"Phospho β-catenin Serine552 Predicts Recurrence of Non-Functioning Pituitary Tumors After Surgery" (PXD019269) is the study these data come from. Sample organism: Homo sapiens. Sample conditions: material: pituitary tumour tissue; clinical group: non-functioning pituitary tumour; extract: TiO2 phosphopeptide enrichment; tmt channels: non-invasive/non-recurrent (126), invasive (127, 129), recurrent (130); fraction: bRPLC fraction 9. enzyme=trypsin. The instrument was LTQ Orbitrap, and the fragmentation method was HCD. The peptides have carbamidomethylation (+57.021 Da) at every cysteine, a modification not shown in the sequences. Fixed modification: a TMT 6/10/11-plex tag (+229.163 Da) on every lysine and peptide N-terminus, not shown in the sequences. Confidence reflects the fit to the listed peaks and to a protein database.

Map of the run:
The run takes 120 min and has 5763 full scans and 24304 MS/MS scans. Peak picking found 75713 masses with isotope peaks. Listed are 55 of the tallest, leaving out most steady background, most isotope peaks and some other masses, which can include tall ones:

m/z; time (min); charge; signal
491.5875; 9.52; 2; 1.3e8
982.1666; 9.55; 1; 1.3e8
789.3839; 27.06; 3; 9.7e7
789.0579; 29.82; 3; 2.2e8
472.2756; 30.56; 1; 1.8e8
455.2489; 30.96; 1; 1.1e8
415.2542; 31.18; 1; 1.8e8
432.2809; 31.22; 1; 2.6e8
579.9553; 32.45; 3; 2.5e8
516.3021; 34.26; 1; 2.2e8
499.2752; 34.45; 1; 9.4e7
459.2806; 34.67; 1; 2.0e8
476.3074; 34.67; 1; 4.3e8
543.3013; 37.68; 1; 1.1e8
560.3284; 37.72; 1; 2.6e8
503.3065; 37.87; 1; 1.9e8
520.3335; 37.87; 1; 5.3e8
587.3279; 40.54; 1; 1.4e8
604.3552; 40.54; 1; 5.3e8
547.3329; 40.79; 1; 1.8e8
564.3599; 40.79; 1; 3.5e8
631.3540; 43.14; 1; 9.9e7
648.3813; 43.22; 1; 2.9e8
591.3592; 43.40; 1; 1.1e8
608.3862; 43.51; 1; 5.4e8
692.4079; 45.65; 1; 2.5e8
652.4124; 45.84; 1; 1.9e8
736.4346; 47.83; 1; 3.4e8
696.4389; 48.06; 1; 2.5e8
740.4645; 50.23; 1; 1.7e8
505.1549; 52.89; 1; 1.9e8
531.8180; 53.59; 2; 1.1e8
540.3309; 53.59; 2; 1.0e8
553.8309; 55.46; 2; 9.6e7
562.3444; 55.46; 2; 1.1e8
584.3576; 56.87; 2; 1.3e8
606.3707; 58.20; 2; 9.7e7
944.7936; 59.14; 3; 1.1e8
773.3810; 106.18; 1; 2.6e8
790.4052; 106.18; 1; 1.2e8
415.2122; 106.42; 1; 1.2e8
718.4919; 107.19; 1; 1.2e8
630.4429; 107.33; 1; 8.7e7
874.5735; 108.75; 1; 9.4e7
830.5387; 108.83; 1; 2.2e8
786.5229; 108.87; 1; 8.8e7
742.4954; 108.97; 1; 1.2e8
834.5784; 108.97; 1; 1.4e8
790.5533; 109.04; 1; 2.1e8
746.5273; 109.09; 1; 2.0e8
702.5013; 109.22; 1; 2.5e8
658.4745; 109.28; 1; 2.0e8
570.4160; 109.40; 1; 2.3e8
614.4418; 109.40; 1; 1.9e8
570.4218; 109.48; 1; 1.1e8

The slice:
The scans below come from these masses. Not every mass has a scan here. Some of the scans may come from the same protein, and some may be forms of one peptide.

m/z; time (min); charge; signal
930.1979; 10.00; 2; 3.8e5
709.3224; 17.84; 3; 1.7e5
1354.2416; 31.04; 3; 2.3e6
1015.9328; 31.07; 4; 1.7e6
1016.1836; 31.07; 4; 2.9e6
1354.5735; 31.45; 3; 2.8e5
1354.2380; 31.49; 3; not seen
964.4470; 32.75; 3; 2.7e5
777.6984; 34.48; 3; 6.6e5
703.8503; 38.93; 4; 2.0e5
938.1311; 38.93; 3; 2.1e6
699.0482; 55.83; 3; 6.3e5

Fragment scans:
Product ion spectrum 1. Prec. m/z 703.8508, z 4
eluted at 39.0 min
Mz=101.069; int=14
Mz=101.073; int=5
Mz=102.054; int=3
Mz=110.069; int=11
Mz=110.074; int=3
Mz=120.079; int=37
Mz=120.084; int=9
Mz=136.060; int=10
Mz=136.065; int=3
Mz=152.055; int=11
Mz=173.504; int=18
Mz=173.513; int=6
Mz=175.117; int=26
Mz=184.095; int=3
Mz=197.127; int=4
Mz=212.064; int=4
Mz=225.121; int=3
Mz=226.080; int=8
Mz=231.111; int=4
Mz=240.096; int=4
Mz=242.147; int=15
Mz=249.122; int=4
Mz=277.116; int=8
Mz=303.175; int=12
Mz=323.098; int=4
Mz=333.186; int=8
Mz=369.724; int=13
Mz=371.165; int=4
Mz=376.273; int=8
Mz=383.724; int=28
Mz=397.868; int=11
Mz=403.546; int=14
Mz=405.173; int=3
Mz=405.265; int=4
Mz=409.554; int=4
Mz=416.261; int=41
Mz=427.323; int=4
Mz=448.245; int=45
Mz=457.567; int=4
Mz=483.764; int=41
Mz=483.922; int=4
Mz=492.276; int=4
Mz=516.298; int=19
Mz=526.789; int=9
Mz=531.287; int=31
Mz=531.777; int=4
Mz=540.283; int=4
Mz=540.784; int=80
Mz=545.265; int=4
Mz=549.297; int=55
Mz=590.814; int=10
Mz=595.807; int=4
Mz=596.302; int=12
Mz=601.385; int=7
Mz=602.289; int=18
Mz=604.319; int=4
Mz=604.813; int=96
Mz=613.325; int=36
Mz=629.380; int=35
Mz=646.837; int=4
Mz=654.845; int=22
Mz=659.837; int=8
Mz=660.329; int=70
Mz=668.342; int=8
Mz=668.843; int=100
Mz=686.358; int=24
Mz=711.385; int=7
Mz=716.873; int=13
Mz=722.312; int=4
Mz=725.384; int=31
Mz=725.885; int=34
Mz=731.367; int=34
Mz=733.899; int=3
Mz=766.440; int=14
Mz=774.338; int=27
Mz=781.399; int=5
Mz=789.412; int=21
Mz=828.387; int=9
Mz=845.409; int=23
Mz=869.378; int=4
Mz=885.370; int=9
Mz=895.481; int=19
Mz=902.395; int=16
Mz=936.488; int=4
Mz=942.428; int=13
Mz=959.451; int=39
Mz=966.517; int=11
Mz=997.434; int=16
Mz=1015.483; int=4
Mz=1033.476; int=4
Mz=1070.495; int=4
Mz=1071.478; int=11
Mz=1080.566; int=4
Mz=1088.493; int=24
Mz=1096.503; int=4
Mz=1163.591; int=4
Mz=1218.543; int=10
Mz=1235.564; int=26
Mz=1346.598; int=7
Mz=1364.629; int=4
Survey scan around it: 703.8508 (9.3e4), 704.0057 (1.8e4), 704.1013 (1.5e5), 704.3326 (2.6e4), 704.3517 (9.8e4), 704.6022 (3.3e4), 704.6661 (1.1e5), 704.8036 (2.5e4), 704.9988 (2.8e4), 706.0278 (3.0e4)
Peak assignments: 175.117 [y1 +R] | 303.175 [y2 +Q] | 416.261 [y3 +L] | 531.287 [y4 +D] | 660.329 [y5 +E] | 731.367 [y6 +A] | 845.409 [y7 +N] | 959.451 [y8 +N] | 1088.493 [y9 +E] | 1235.564 [y10 +F] | 516.298 [b3 +GTQ] | 629.380 [b4 +L] | 766.440 [b5 +H] | 383.724 [b5++] | 895.481 [b6 +E] | 448.245 [b6++] | 966.517 [b7 +A] | 483.764 [b7++] | 1080.566 [b8 +N] | 540.784 [b8++] | 604.813 [b9++ +Q] | 668.843 [b10++ +Q] | 725.384 [b11++ +L] | 789.412 [b12++ +Q] | 828.387 [y7-NH3] | 942.428 [y8-NH3] | 1071.478 [y9-NH3] | 1218.543 [y10-NH3] | 1346.598 [y11-NH3] | 531.777 [b8-H2O++] | 595.807 [b9-H2O++] | 596.302 [b9-NH3++] | 659.837 [b10-H2O++] | 716.873 [b11-NH3++] | 601.385 [a4] | 242.147 [internal-QL] | 249.122 [internal-FE-CO] | 277.116 [internal-FE] | 371.165 [internal-NQQ] | 405.173 [internal-QFE] | 101.069 [imm(Q)] | 102.054 [imm(E)] | 110.069 [imm(H)] | 120.079 [imm(F)] | 725.885 [b11++ isotope]
Match: GTQLHEANQQLQFENNAEDLQR (99%)
Protein: Spectrin alpha chain, erythrocytic 1 (SPTA1, P02549)

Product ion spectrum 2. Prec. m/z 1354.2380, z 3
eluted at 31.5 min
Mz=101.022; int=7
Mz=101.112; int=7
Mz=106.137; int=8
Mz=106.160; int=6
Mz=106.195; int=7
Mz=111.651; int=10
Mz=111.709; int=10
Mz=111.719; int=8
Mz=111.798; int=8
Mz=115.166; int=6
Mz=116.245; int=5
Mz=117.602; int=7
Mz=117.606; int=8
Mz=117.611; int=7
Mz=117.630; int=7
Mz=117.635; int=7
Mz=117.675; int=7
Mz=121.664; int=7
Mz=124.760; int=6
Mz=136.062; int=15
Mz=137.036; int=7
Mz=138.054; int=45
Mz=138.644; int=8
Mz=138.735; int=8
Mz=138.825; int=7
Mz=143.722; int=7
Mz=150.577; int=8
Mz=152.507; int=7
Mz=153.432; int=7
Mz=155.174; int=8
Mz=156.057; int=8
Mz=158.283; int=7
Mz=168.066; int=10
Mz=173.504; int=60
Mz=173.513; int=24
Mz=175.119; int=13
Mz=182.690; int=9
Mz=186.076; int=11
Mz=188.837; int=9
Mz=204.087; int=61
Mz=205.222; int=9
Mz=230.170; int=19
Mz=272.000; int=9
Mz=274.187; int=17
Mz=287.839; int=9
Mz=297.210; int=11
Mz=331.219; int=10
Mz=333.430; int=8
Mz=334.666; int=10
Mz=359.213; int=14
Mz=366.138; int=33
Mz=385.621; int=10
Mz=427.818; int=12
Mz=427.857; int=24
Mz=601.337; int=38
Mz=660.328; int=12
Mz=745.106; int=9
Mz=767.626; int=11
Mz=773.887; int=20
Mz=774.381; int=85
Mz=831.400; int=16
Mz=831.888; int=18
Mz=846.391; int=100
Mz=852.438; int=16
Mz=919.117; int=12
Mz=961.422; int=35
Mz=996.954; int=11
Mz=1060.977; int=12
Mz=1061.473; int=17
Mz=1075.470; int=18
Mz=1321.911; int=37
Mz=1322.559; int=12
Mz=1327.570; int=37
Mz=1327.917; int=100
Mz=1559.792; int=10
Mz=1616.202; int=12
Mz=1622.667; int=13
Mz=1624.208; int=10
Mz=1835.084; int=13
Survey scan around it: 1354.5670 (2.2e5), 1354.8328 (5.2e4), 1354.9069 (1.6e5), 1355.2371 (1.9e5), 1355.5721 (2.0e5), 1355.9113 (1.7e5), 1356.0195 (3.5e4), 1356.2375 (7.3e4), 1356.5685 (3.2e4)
Peak assignments: 175.119 [y1 +R] | 274.187 [y2 +V] | 660.328 [y5 +EQE] | 846.391 [y7 +GE] | 961.422 [y8 +D] | 1075.470 [y9 +N] | 773.887 [y11++ +KN] | 831.400 [y12++ +D] | 1060.977 [y16++] | 359.213 [b1 +E] | 601.337 [b3 +LE] | 852.438 [b5 +HN] | 331.219 [a1] | 230.170 [intact tag] | 1061.473 [y16++ isotope]
Match: ELEHNAEETY(ph)GENDENTDDKNNDGEEQEVR (50%); ELEHNAEET(ph)YGENDENTDDKNNDGEEQEVR (40%)
Protein: Golgi integral membrane protein 4 (GOLIM4, O00461)

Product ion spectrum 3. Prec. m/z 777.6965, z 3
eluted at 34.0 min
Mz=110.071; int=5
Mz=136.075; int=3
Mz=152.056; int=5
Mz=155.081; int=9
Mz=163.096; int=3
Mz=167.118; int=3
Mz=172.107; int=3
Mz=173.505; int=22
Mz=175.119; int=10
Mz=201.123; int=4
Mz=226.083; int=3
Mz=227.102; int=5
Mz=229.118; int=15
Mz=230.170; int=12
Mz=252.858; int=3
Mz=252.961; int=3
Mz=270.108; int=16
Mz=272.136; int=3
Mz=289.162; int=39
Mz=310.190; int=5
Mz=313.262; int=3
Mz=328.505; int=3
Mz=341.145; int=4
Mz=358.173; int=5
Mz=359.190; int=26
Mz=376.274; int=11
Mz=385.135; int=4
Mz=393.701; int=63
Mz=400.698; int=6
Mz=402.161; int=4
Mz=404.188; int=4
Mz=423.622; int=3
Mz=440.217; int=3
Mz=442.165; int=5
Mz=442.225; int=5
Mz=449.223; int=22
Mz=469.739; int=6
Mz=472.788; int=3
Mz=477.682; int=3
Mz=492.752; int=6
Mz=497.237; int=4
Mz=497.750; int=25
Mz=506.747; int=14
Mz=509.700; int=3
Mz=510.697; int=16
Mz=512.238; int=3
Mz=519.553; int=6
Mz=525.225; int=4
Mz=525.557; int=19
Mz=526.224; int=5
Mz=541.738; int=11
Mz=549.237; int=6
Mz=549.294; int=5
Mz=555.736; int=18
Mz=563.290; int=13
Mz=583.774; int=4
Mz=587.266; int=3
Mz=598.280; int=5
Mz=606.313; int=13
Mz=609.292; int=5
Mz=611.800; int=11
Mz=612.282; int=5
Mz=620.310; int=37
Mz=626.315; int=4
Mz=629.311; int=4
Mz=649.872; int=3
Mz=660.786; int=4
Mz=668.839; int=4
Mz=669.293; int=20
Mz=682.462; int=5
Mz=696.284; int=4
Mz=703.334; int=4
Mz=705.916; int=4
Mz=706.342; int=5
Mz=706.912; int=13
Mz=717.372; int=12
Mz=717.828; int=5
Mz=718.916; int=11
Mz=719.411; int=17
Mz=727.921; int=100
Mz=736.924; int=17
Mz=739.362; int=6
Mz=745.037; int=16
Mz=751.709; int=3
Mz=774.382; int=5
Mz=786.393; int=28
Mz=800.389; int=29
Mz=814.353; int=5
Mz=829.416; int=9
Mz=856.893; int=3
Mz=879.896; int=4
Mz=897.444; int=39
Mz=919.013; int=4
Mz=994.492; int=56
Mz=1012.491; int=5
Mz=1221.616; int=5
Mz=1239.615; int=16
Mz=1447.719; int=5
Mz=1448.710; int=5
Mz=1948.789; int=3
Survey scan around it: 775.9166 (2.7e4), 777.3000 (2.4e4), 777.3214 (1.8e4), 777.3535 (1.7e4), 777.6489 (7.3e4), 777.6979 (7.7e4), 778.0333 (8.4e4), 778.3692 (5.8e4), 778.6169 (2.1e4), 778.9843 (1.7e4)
Peak assignments: 175.119 [y1 +R] | 289.162 [y2 +N] | 404.188 [y3 +D] | 703.334 [y6 +GIE] | 800.389 [y7 +P] | 400.698 [y7++] | 897.444 [y8 +P] | 449.223 [y8++] | 994.492 [y9 +P] | 497.750 [y9++] | 1221.616 [y11 +LN] | 1447.719 [y13 +PE] | 717.372 [b4] | 359.190 [b4++] | 555.736 [b7++ +S(ph)PE] | 612.282 [b8++ +L] | 669.293 [b9++ +N] | 717.828 [b10++ +P] | 272.136 [y2-NH3] | 440.217 [y8-H2O++] | 786.393 [b5-H3PO4] | 393.701 [b5-H3PO4++] | 442.225 [b6-H3PO4++] | 1012.491 [b7-H3PO4] | 506.747 [b7-H3PO4++] | 563.290 [b8-H3PO4++] | 1239.615 [b9-H3PO4] | 620.310 [b9-H3PO4++] | 660.786 [b9-NH3++] | 668.839 [b10-H3PO4++] | 745.037 [p-H3PO4+++] | 155.081 [internal-PG] | 227.102 [internal-PE] | 512.238 [internal-PGIED] | 609.292 [internal-PPGIED] | 230.170 [intact tag]
Match: SREDS(ph)PELNPPPGIEDNR (99%)
Protein: Histone-lysine N-methyltransferase 2A (KMT2A, Q03164)

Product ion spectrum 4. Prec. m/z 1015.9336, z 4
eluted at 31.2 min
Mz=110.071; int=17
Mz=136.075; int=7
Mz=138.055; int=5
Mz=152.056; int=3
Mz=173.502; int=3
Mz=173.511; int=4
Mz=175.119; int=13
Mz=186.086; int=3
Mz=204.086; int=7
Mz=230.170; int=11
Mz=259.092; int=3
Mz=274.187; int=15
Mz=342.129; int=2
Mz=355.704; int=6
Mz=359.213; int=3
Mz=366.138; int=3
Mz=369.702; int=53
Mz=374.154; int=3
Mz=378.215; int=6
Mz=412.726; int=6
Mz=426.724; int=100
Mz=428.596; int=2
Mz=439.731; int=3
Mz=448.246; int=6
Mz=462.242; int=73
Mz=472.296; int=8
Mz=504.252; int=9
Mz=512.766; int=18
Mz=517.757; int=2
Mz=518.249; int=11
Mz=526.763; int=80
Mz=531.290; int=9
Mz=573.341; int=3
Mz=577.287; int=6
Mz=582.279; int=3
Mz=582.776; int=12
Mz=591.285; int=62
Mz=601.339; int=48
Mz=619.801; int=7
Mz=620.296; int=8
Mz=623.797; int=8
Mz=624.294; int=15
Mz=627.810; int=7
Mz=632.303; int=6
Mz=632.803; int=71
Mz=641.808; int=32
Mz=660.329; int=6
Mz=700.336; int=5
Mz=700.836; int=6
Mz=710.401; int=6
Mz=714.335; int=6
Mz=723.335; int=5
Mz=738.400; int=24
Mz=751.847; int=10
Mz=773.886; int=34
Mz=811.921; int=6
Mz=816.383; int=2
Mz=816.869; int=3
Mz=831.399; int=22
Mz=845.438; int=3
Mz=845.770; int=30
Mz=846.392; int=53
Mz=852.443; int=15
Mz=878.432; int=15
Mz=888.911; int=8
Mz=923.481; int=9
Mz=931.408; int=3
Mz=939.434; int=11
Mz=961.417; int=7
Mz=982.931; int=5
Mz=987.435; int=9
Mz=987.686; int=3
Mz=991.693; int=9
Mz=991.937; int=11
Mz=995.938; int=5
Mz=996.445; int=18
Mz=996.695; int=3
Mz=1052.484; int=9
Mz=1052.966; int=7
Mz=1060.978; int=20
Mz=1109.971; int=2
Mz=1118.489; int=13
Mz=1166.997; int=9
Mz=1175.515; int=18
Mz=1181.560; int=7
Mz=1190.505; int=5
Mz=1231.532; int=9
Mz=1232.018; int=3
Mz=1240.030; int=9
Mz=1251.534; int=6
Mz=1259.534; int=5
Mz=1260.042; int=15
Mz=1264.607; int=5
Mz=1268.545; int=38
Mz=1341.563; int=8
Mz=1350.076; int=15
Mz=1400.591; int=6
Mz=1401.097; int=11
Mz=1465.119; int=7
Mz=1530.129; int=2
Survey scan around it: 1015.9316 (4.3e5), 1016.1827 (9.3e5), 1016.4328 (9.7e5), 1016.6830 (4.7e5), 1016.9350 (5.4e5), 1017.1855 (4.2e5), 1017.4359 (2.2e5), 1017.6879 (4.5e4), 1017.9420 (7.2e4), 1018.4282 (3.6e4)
Peak assignments: 175.119 [y1 +R] | 274.187 [y2 +V] | 531.290 [y4 +QE] | 660.329 [y5 +E] | 846.392 [y7 +GE] | 961.417 [y8 +D] | 773.886 [y11++ +KNN] | 831.399 [y12++ +D] | 888.911 [y13++ +D] | 939.434 [y14++ +T] | 1060.978 [y16++ +EN] | 1118.489 [y17++ +D] | 1175.515 [y18++ +N] | 1240.030 [y19++ +E] | 1268.545 [y20++ +G] | 1350.076 [y21++ +Y] | 359.213 [b1 +E] | 472.296 [b2 +L] | 601.339 [b3 +E] | 738.400 [b4 +H] | 369.702 [b4++] | 852.443 [b5 +N] | 426.724 [b5++] | 923.481 [b6 +A] | 462.242 [b6++] | 526.763 [b7++ +E] | 1181.560 [b8 +E] | 591.285 [b8++] | 1109.971 [y17-NH3++] | 1166.997 [y18-NH3++] | 1231.532 [y19-NH3++] | 1259.534 [y20-H2O++] | 1260.042 [y20-NH3++] | 1341.563 [y21-NH3++] | 517.757 [b7-H2O++] | 518.249 [b7-NH3++] | 582.279 [b8-H2O++] | 582.776 [b8-NH3++] | 1264.607 [b9-H3PO4] | 632.803 [b9-H3PO4++] | 714.335 [b10-H3PO4++] | 573.341 [a3] | 710.401 [a4] | 186.086 [internal-NA] | 259.092 [internal-EE] | 110.071 [imm(H)] | 136.075 [imm(Y)] | 230.170 [intact tag]
Match: ELEHNAEET(ph)YGENDENTDDKNNDGEEQEVR (55%); ELEHNAEETY(ph)GENDENTDDKNNDGEEQEVR (45%)
Protein: Golgi integral membrane protein 4 (GOLIM4, O00461)

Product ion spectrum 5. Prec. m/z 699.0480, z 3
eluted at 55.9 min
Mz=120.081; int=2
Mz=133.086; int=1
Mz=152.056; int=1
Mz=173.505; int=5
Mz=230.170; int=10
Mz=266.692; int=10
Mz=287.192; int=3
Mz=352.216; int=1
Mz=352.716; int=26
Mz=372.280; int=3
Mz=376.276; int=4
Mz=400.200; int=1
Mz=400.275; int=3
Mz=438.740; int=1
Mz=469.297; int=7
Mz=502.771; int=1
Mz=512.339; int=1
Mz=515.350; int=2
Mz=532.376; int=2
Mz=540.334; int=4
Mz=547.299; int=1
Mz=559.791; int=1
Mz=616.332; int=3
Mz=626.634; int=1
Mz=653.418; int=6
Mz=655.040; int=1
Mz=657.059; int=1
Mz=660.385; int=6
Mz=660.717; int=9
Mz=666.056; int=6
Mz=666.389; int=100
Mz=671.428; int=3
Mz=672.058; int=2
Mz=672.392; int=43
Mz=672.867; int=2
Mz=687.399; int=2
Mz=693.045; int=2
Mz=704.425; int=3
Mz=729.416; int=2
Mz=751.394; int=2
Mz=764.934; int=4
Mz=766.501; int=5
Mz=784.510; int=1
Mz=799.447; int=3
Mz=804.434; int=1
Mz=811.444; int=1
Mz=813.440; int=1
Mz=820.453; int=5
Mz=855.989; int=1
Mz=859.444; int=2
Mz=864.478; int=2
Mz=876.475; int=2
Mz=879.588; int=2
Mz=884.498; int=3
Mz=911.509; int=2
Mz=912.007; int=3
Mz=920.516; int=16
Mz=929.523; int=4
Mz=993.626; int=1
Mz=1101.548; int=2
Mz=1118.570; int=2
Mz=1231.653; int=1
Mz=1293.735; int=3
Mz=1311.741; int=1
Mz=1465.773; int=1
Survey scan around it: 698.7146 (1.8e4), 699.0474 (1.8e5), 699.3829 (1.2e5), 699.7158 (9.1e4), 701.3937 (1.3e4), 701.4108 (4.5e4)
Peak assignments: 376.276 [y1 +K] | 532.376 [y2 +R] | 266.692 [y2++] | 704.425 [y4 +GD] | 352.716 [y4++] | 876.475 [y6 +GD] | 438.740 [y6++] | 502.771 [y7++ +Q] | 1118.570 [y8 +N] | 559.791 [y8++] | 1231.653 [y9 +L] | 616.332 [y9++] | 729.416 [y11++ +LL] | 764.934 [y12++ +A] | 287.192 [b1 +G] | 400.275 [b2 +I] | 751.394 [b5 +S(ph)AL] | 864.478 [b6 +L] | 515.350 [y2-NH3] | 687.399 [y4-NH3] | 859.444 [y6-NH3] | 1101.548 [y8-NH3] | 799.447 [y13-H3PO4++] | 855.989 [y14-H3PO4++] | 469.297 [b3-H3PO4] | 540.334 [b4-H3PO4] | 653.418 [b5-H3PO4] | 766.501 [b6-H3PO4] | 879.588 [b7-H3PO4] | 993.626 [b8-H3PO4] | 1293.735 [b11-H3PO4] | 1465.773 [b13-H3PO4] | 811.444 [b14-H3PO4++] | 372.280 [a2] | 666.389 [p-H3PO4+++] | 693.045 [p-H2O+++] | 230.170 [intact tag]
Match: GIS(ph)ALLLNQGDGDRK (99%)
Protein: Sodium/calcium exchanger 2 (SLC8A2, Q9UPR5)

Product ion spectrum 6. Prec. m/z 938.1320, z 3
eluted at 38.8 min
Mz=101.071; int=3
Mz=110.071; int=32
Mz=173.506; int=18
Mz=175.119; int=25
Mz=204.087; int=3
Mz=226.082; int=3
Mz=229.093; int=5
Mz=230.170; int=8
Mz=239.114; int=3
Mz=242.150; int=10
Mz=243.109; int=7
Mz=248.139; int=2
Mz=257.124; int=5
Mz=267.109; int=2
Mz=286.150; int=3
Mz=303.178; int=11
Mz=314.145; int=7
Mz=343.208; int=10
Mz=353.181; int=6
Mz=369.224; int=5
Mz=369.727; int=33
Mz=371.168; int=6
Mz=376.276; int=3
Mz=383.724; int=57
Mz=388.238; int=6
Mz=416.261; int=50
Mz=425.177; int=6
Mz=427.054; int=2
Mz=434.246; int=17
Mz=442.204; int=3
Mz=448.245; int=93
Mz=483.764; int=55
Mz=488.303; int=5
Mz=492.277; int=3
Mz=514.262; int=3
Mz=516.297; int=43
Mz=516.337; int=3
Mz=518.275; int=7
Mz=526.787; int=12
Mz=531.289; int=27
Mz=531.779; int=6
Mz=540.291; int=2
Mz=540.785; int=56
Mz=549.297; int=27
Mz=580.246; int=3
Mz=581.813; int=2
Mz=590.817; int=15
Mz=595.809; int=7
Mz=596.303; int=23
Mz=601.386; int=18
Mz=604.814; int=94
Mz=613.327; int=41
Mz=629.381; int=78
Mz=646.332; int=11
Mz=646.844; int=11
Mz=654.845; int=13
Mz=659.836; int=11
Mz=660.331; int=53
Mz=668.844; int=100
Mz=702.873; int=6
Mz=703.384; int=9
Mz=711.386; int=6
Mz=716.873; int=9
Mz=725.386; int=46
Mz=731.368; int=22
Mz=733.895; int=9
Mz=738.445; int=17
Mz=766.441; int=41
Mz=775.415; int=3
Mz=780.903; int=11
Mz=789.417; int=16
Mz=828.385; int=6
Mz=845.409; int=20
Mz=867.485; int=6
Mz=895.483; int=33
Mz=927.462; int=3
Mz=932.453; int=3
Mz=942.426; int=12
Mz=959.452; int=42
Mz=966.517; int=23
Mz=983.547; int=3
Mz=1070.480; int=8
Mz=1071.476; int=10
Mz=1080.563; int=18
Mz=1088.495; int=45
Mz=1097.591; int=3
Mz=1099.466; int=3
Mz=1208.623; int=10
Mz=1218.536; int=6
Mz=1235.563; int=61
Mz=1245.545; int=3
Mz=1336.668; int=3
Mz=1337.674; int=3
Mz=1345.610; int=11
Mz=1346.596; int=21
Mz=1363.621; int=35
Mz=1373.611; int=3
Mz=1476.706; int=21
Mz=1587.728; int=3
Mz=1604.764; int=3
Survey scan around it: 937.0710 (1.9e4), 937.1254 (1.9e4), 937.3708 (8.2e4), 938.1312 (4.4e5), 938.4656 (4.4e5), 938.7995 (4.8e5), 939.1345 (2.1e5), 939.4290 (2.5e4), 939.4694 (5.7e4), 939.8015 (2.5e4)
The same neutral mass as scan 1, in a different charge state and at about the same time. Recurring here: scan 1's y3, y4, y5, y6, y7, y8, y9 and y10.
Peak assignments: 175.119 [y1 +R] | 303.178 [y2 +Q] | 416.261 [y3 +L] | 531.289 [y4 +D] | 660.331 [y5 +E] | 731.368 [y6 +A] | 845.409 [y7 +N] | 959.452 [y8 +N] | 1088.495 [y9 +E] | 1235.563 [y10 +F] | 1363.621 [y11 +Q] | 1476.706 [y12 +L] | 1604.764 [y13 +Q] | 388.238 [b2 +GT] | 516.297 [b3 +Q] | 629.381 [b4 +L] | 766.441 [b5 +H] | 383.724 [b5++] | 895.483 [b6 +E] | 448.245 [b6++] | 966.517 [b7 +A] | 483.764 [b7++] | 1080.563 [b8 +N] | 540.785 [b8++] | 1208.623 [b9 +Q] | 604.814 [b9++] | 1336.668 [b10 +Q] | 668.844 [b10++] | 725.386 [b11++ +L] | 789.417 [b12++ +Q] | 927.462 [b14++ +FE] | 286.150 [y2-NH3] | 514.262 [y4-NH3] | 828.385 [y7-NH3] | 942.426 [y8-NH3] | 1070.480 [y9-H2O] | 1071.476 [y9-NH3] | 1218.536 [y10-NH3] | 1345.610 [y11-H2O] | 1346.596 [y11-NH3] | 1587.728 [y13-NH3] | 531.779 [b8-H2O++] | 595.809 [b9-H2O++] | 596.303 [b9-NH3++] | 659.836 [b10-H2O++] | 716.873 [b11-NH3++] | 780.903 [b12-NH3++] | 488.303 [a3] | 601.386 [a4] | 738.445 [a5] | 867.485 [a6] | 932.453 [p-NH3+++] | 229.093 [internal-NN] | 239.114 [internal-HE-CO] | 242.150 [internal-QL] | 243.109 [internal-NQ] | 257.124 [internal-QQ] | 267.109 [internal-HE] | 314.145 [internal-ANQ] | 371.168 [internal-NQQ] | 442.204 [internal-ANQQ] | 101.071 [imm(Q)] | 110.071 [imm(H)] | 230.170 [intact tag] | 1337.674 [b10 isotope]
Match: GTQLHEANQQLQFENNAEDLQR (99%)
Protein: Spectrin alpha chain, erythrocytic 1 (SPTA1, P02549)

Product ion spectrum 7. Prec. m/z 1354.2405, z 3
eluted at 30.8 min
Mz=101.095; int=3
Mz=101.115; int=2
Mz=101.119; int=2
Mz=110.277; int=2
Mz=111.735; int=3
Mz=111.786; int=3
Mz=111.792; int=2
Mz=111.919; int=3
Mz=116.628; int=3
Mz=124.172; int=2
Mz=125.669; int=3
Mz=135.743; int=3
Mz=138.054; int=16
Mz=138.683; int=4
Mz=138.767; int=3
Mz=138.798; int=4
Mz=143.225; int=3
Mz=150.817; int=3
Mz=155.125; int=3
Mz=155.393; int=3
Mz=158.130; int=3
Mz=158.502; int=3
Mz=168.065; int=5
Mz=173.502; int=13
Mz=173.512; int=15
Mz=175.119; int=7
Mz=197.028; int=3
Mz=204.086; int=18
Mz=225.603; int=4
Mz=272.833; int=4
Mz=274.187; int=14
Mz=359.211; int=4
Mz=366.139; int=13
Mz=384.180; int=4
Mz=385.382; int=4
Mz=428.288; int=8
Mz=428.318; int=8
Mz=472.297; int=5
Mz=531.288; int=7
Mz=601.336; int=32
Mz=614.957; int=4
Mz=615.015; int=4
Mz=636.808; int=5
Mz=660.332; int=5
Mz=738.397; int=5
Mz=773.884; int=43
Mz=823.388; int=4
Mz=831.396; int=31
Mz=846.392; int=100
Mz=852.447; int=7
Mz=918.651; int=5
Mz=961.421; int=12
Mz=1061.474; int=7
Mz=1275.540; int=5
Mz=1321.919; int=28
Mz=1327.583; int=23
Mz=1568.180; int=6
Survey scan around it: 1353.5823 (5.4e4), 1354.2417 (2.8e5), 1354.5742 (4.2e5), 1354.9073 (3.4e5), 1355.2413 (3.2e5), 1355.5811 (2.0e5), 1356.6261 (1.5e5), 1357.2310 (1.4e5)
Peak assignments: 175.119 [y1 +R] | 274.187 [y2 +V] | 531.288 [y4 +QE] | 660.332 [y5 +E] | 846.392 [y7 +GE] | 961.421 [y8 +D] | 773.884 [y11++ +KNN] | 831.396 [y12++ +D] | 359.211 [b1 +E] | 472.297 [b2 +L] | 601.336 [b3 +E] | 738.397 [b4 +H] | 852.447 [b5 +N]
Match: ELEHNAEET(ph)YGENDENTDDKNNDGEEQEVR (40%); ELEHNAEETY(ph)GENDENTDDKNNDGEEQEVR (25%); ELEHNAEETYGENDENT(ph)DDKNNDGEEQEVR (25%)
Protein: Golgi integral membrane protein 4 (GOLIM4, O00461)

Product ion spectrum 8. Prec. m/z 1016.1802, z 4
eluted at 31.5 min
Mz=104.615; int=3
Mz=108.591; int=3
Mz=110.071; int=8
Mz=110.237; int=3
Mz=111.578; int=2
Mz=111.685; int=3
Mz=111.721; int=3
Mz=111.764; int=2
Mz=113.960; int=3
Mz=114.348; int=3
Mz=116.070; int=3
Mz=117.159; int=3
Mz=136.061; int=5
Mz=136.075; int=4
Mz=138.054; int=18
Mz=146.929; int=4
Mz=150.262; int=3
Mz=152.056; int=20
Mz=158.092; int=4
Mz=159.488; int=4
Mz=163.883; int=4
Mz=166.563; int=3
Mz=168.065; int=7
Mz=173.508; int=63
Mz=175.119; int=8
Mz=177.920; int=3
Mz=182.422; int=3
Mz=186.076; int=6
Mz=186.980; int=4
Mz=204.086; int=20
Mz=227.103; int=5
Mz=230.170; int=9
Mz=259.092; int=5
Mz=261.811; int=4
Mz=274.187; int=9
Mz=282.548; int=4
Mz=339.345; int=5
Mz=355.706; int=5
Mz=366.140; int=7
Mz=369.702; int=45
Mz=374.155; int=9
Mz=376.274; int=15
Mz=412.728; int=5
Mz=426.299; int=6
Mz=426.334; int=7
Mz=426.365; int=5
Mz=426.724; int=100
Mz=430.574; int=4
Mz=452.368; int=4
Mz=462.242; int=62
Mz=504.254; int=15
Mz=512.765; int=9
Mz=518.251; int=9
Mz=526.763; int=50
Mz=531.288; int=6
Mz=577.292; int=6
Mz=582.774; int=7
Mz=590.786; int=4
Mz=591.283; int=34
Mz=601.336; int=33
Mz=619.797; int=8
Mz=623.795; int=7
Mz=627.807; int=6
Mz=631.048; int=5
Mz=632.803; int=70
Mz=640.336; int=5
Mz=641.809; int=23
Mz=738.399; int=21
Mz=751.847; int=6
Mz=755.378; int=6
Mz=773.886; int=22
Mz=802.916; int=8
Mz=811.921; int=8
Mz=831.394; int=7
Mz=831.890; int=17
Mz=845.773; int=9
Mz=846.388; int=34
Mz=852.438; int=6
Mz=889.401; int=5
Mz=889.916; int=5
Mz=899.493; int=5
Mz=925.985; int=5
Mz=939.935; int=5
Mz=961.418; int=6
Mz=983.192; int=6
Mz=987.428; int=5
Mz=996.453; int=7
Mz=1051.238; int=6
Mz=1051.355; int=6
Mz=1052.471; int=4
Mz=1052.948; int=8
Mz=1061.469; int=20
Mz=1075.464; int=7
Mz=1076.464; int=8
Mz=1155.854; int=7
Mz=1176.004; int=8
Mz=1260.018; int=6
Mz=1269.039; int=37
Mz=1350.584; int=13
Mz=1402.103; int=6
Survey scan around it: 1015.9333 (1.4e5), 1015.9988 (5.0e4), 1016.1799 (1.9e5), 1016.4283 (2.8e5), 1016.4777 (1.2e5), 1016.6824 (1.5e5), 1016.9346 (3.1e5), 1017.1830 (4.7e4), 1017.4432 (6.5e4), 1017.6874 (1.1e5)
Peak assignments: 175.119 [y1 +R] | 274.187 [y2 +V] | 531.288 [y4 +QE] | 846.388 [y7 +GEE] | 961.418 [y8 +D] | 1075.464 [y9 +N] | 773.886 [y11++ +KN] | 831.394 [y12++ +D] | 601.336 [b3 +ELE] | 738.399 [b4 +H] | 369.702 [b4++] | 852.438 [b5 +N] | 426.724 [b5++] | 462.242 [b6++ +A] | 526.763 [b7++ +E] | 591.283 [b8++ +E] | 641.809 [b9++ +T] | 751.847 [b11++ +YG] | 1052.948 [b16++] | 158.092 [y1-NH3] | 1052.471 [y16-H3PO4++] | 518.251 [b7-NH3++] | 582.774 [b8-NH3++] | 632.803 [b9-H2O++] | 259.092 [internal-EE] | 110.071 [imm(H)] | 136.075 [imm(Y)] | 230.170 [intact tag] | 1076.464 [y9 isotope]
Match: ELEHNAEETYGENDEN(deam)T(ph)DDKNNDGEEQEVR (50%); ELEHNAEETYGENDENT(ph)DDKN(deam)NDGEEQEVR (20%); ELEHNAEETYGEN(deam)DENT(ph)DDKNNDGEEQEVR (10%); ELEHNAEETY(ph)GENDENTDDKNNDGEEQEVR via the M+1 peak (5%)
Protein: Golgi integral membrane protein 4 (GOLIM4, O00461)

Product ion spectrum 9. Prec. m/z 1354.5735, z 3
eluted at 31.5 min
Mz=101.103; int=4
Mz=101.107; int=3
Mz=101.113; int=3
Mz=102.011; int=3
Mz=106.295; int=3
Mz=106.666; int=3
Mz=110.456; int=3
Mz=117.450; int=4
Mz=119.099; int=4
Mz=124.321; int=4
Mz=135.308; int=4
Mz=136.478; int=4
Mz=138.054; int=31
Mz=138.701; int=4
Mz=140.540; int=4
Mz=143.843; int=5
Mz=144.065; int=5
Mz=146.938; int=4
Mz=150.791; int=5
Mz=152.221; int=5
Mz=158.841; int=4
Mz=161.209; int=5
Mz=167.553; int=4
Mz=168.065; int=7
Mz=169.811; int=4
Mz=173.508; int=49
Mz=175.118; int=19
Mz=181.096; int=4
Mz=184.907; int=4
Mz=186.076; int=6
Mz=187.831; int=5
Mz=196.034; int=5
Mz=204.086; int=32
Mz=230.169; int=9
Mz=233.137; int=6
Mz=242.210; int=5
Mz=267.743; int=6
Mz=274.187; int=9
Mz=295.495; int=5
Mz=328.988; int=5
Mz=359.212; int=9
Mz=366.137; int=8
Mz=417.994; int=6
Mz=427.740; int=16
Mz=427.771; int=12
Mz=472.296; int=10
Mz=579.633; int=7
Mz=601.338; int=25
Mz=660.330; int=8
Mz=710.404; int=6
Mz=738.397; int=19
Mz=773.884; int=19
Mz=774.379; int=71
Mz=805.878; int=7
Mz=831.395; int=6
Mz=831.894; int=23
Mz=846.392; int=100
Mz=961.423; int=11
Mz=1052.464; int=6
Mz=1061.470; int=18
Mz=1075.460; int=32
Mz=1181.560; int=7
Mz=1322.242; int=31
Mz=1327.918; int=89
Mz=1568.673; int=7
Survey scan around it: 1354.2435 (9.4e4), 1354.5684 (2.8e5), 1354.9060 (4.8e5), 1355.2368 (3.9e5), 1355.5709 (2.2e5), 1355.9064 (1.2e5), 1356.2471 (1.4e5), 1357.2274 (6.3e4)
Peak assignments: 175.118 [y1 +R] | 274.187 [y2 +V] | 660.330 [y5 +EQE] | 846.392 [y7 +GE] | 961.423 [y8 +D] | 1075.460 [y9 +N] | 773.884 [y11++ +KN] | 831.395 [y12++ +D] | 359.212 [b1 +E] | 472.296 [b2 +L] | 601.338 [b3 +E] | 738.397 [b4 +H] | 1181.560 [b8] | 1052.464 [y16-H3PO4++] | 710.404 [a4] | 230.169 [intact tag]
Match: ELEHNAEETYGENDEN(deam)T(ph)DDKNNDGEEQEVR (55%); ELEHNAEETYGENDENT(ph)DDKN(deam)NDGEEQEVR (20%); ELEHNAEETYGEN(deam)DENT(ph)DDKNNDGEEQEVR (5%)
Protein: Golgi integral membrane protein 4 (GOLIM4, O00461)

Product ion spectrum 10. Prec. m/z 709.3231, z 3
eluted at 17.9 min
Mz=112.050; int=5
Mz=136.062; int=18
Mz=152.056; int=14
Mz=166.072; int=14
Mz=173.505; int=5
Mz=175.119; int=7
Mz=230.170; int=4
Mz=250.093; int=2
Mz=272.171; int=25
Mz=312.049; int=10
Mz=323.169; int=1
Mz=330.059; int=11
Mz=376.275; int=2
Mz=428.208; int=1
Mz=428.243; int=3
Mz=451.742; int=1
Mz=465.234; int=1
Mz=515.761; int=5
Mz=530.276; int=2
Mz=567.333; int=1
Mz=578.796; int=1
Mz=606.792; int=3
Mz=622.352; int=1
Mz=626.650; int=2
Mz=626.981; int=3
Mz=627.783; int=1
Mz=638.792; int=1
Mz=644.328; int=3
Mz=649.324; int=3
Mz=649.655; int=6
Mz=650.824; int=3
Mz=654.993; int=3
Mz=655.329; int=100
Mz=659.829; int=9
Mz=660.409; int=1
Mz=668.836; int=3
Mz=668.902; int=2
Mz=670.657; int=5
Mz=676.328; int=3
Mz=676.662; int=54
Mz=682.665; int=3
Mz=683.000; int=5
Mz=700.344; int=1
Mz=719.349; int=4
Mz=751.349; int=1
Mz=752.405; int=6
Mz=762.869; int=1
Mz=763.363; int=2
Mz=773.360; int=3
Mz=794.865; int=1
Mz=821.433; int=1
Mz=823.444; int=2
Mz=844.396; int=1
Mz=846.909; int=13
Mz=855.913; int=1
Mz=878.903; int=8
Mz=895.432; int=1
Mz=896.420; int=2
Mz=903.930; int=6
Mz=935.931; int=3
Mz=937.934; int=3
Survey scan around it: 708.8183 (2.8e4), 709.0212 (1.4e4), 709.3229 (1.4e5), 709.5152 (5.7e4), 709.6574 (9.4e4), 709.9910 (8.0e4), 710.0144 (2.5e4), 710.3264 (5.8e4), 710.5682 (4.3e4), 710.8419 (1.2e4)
Peak assignments: 175.119 [y1 +R] | 272.171 [y2 +P] | 530.276 [b3 +GNE] | 773.360 [b5 +NE] | 465.234 [b6++ +R] | 638.792 [b9++ +EM(ox)A] | 751.349 [b11++ +PQ] | 794.865 [b12++ +S] | 844.396 [b13++ +V] | 752.405 [y7-H3PO4] | 823.444 [y8-H3PO4] | 878.903 [b14-H3PO4++] | 676.662 [p-H3PO4+++] | 230.170 [intact tag]
Match: GNENEREM(ox)APQSVS(ph)PR (98%)
Protein: Prospero homeobox protein 1 (PROX1, Q92786)

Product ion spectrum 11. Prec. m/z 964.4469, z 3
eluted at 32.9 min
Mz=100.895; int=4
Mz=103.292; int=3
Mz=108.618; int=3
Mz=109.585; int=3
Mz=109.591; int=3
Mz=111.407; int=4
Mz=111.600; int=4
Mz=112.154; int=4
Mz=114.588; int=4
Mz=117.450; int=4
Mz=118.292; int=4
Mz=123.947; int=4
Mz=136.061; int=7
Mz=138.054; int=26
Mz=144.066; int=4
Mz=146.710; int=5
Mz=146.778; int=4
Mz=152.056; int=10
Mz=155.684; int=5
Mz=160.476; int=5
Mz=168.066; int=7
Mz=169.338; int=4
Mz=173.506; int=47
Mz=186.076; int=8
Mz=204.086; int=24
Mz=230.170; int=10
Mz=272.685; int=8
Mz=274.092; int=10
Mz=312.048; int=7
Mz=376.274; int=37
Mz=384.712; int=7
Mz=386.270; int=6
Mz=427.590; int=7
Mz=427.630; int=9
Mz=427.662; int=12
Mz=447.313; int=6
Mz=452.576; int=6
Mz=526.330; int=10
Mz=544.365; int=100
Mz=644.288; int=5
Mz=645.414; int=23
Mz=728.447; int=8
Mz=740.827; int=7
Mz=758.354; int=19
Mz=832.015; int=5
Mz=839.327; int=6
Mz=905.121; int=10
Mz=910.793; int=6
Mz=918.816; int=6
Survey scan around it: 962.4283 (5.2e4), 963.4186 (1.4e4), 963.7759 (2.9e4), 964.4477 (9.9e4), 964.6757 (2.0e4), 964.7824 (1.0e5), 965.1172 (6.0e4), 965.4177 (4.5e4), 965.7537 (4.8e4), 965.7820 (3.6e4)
Peak assignments: 376.274 [y1 +K] | 447.313 [y2 +A] | 544.365 [y3 +P] | 272.685 [y3++] | 645.414 [y4 +T] | 386.270 [b1 +R] | 728.447 [y5-CH4SO] | 526.330 [b3-H2O] | 740.827 [b11-H2O++] | 758.354 [b12-H3PO4++] | 230.170 [intact tag]
Match: RASWASENGET(ph)DAEGTQM(ox)TPAK (40%); RASWAS(ph)ENGETDAEGTQM(ox)TPAK (25%); RAS(ph)WASENGETDAEGTQM(ox)TPAK (15%)
Protein: General transcription factor 3C polypeptide 1 (GTF3C1, Q12789), if the peptide is right

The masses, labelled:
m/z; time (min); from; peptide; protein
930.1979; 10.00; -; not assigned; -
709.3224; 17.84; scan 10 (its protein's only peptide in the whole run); GNENEREM(ox)APQSVS(ph)PR; PROX1 (rests on one peptide)
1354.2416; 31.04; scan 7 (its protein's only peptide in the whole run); ELEHNAEET(ph)YGENDENTDDKNNDGEEQEVR (site uncertain); GOLIM4 (rests on one peptide)
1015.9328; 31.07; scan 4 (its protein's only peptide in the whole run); ELEHNAEET(ph)YGENDENTDDKNNDGEEQEVR (site uncertain); GOLIM4 (rests on one peptide)
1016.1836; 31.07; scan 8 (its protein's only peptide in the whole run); ELEHNAEETYGENDEN(deam)T(ph)DDKNNDGEEQEVR (modification uncertain); GOLIM4 (rests on one peptide)
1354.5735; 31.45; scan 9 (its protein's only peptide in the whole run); ELEHNAEETYGENDEN(deam)T(ph)DDKNNDGEEQEVR (uncertain); GOLIM4 (rests on one peptide)
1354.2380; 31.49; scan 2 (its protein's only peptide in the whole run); ELEHNAEETY(ph)GENDENTDDKNNDGEEQEVR (site uncertain); GOLIM4 (rests on one peptide)
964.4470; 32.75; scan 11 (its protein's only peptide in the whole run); RASWASENGET(ph)DAEGTQM(ox)TPAK (only a guess); GTF3C1, if the peptide is right (rests on one peptide)
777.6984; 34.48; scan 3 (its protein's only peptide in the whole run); SREDS(ph)PELNPPPGIEDNR; KMT2A (rests on one peptide)
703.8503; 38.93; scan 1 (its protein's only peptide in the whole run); GTQLHEANQQLQFENNAEDLQR; SPTA1 (rests on one peptide)
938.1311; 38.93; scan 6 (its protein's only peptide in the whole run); GTQLHEANQQLQFENNAEDLQR; SPTA1 (rests on one peptide)
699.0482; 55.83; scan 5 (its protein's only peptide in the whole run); GIS(ph)ALLLNQGDGDRK; SLC8A2 (rests on one peptide)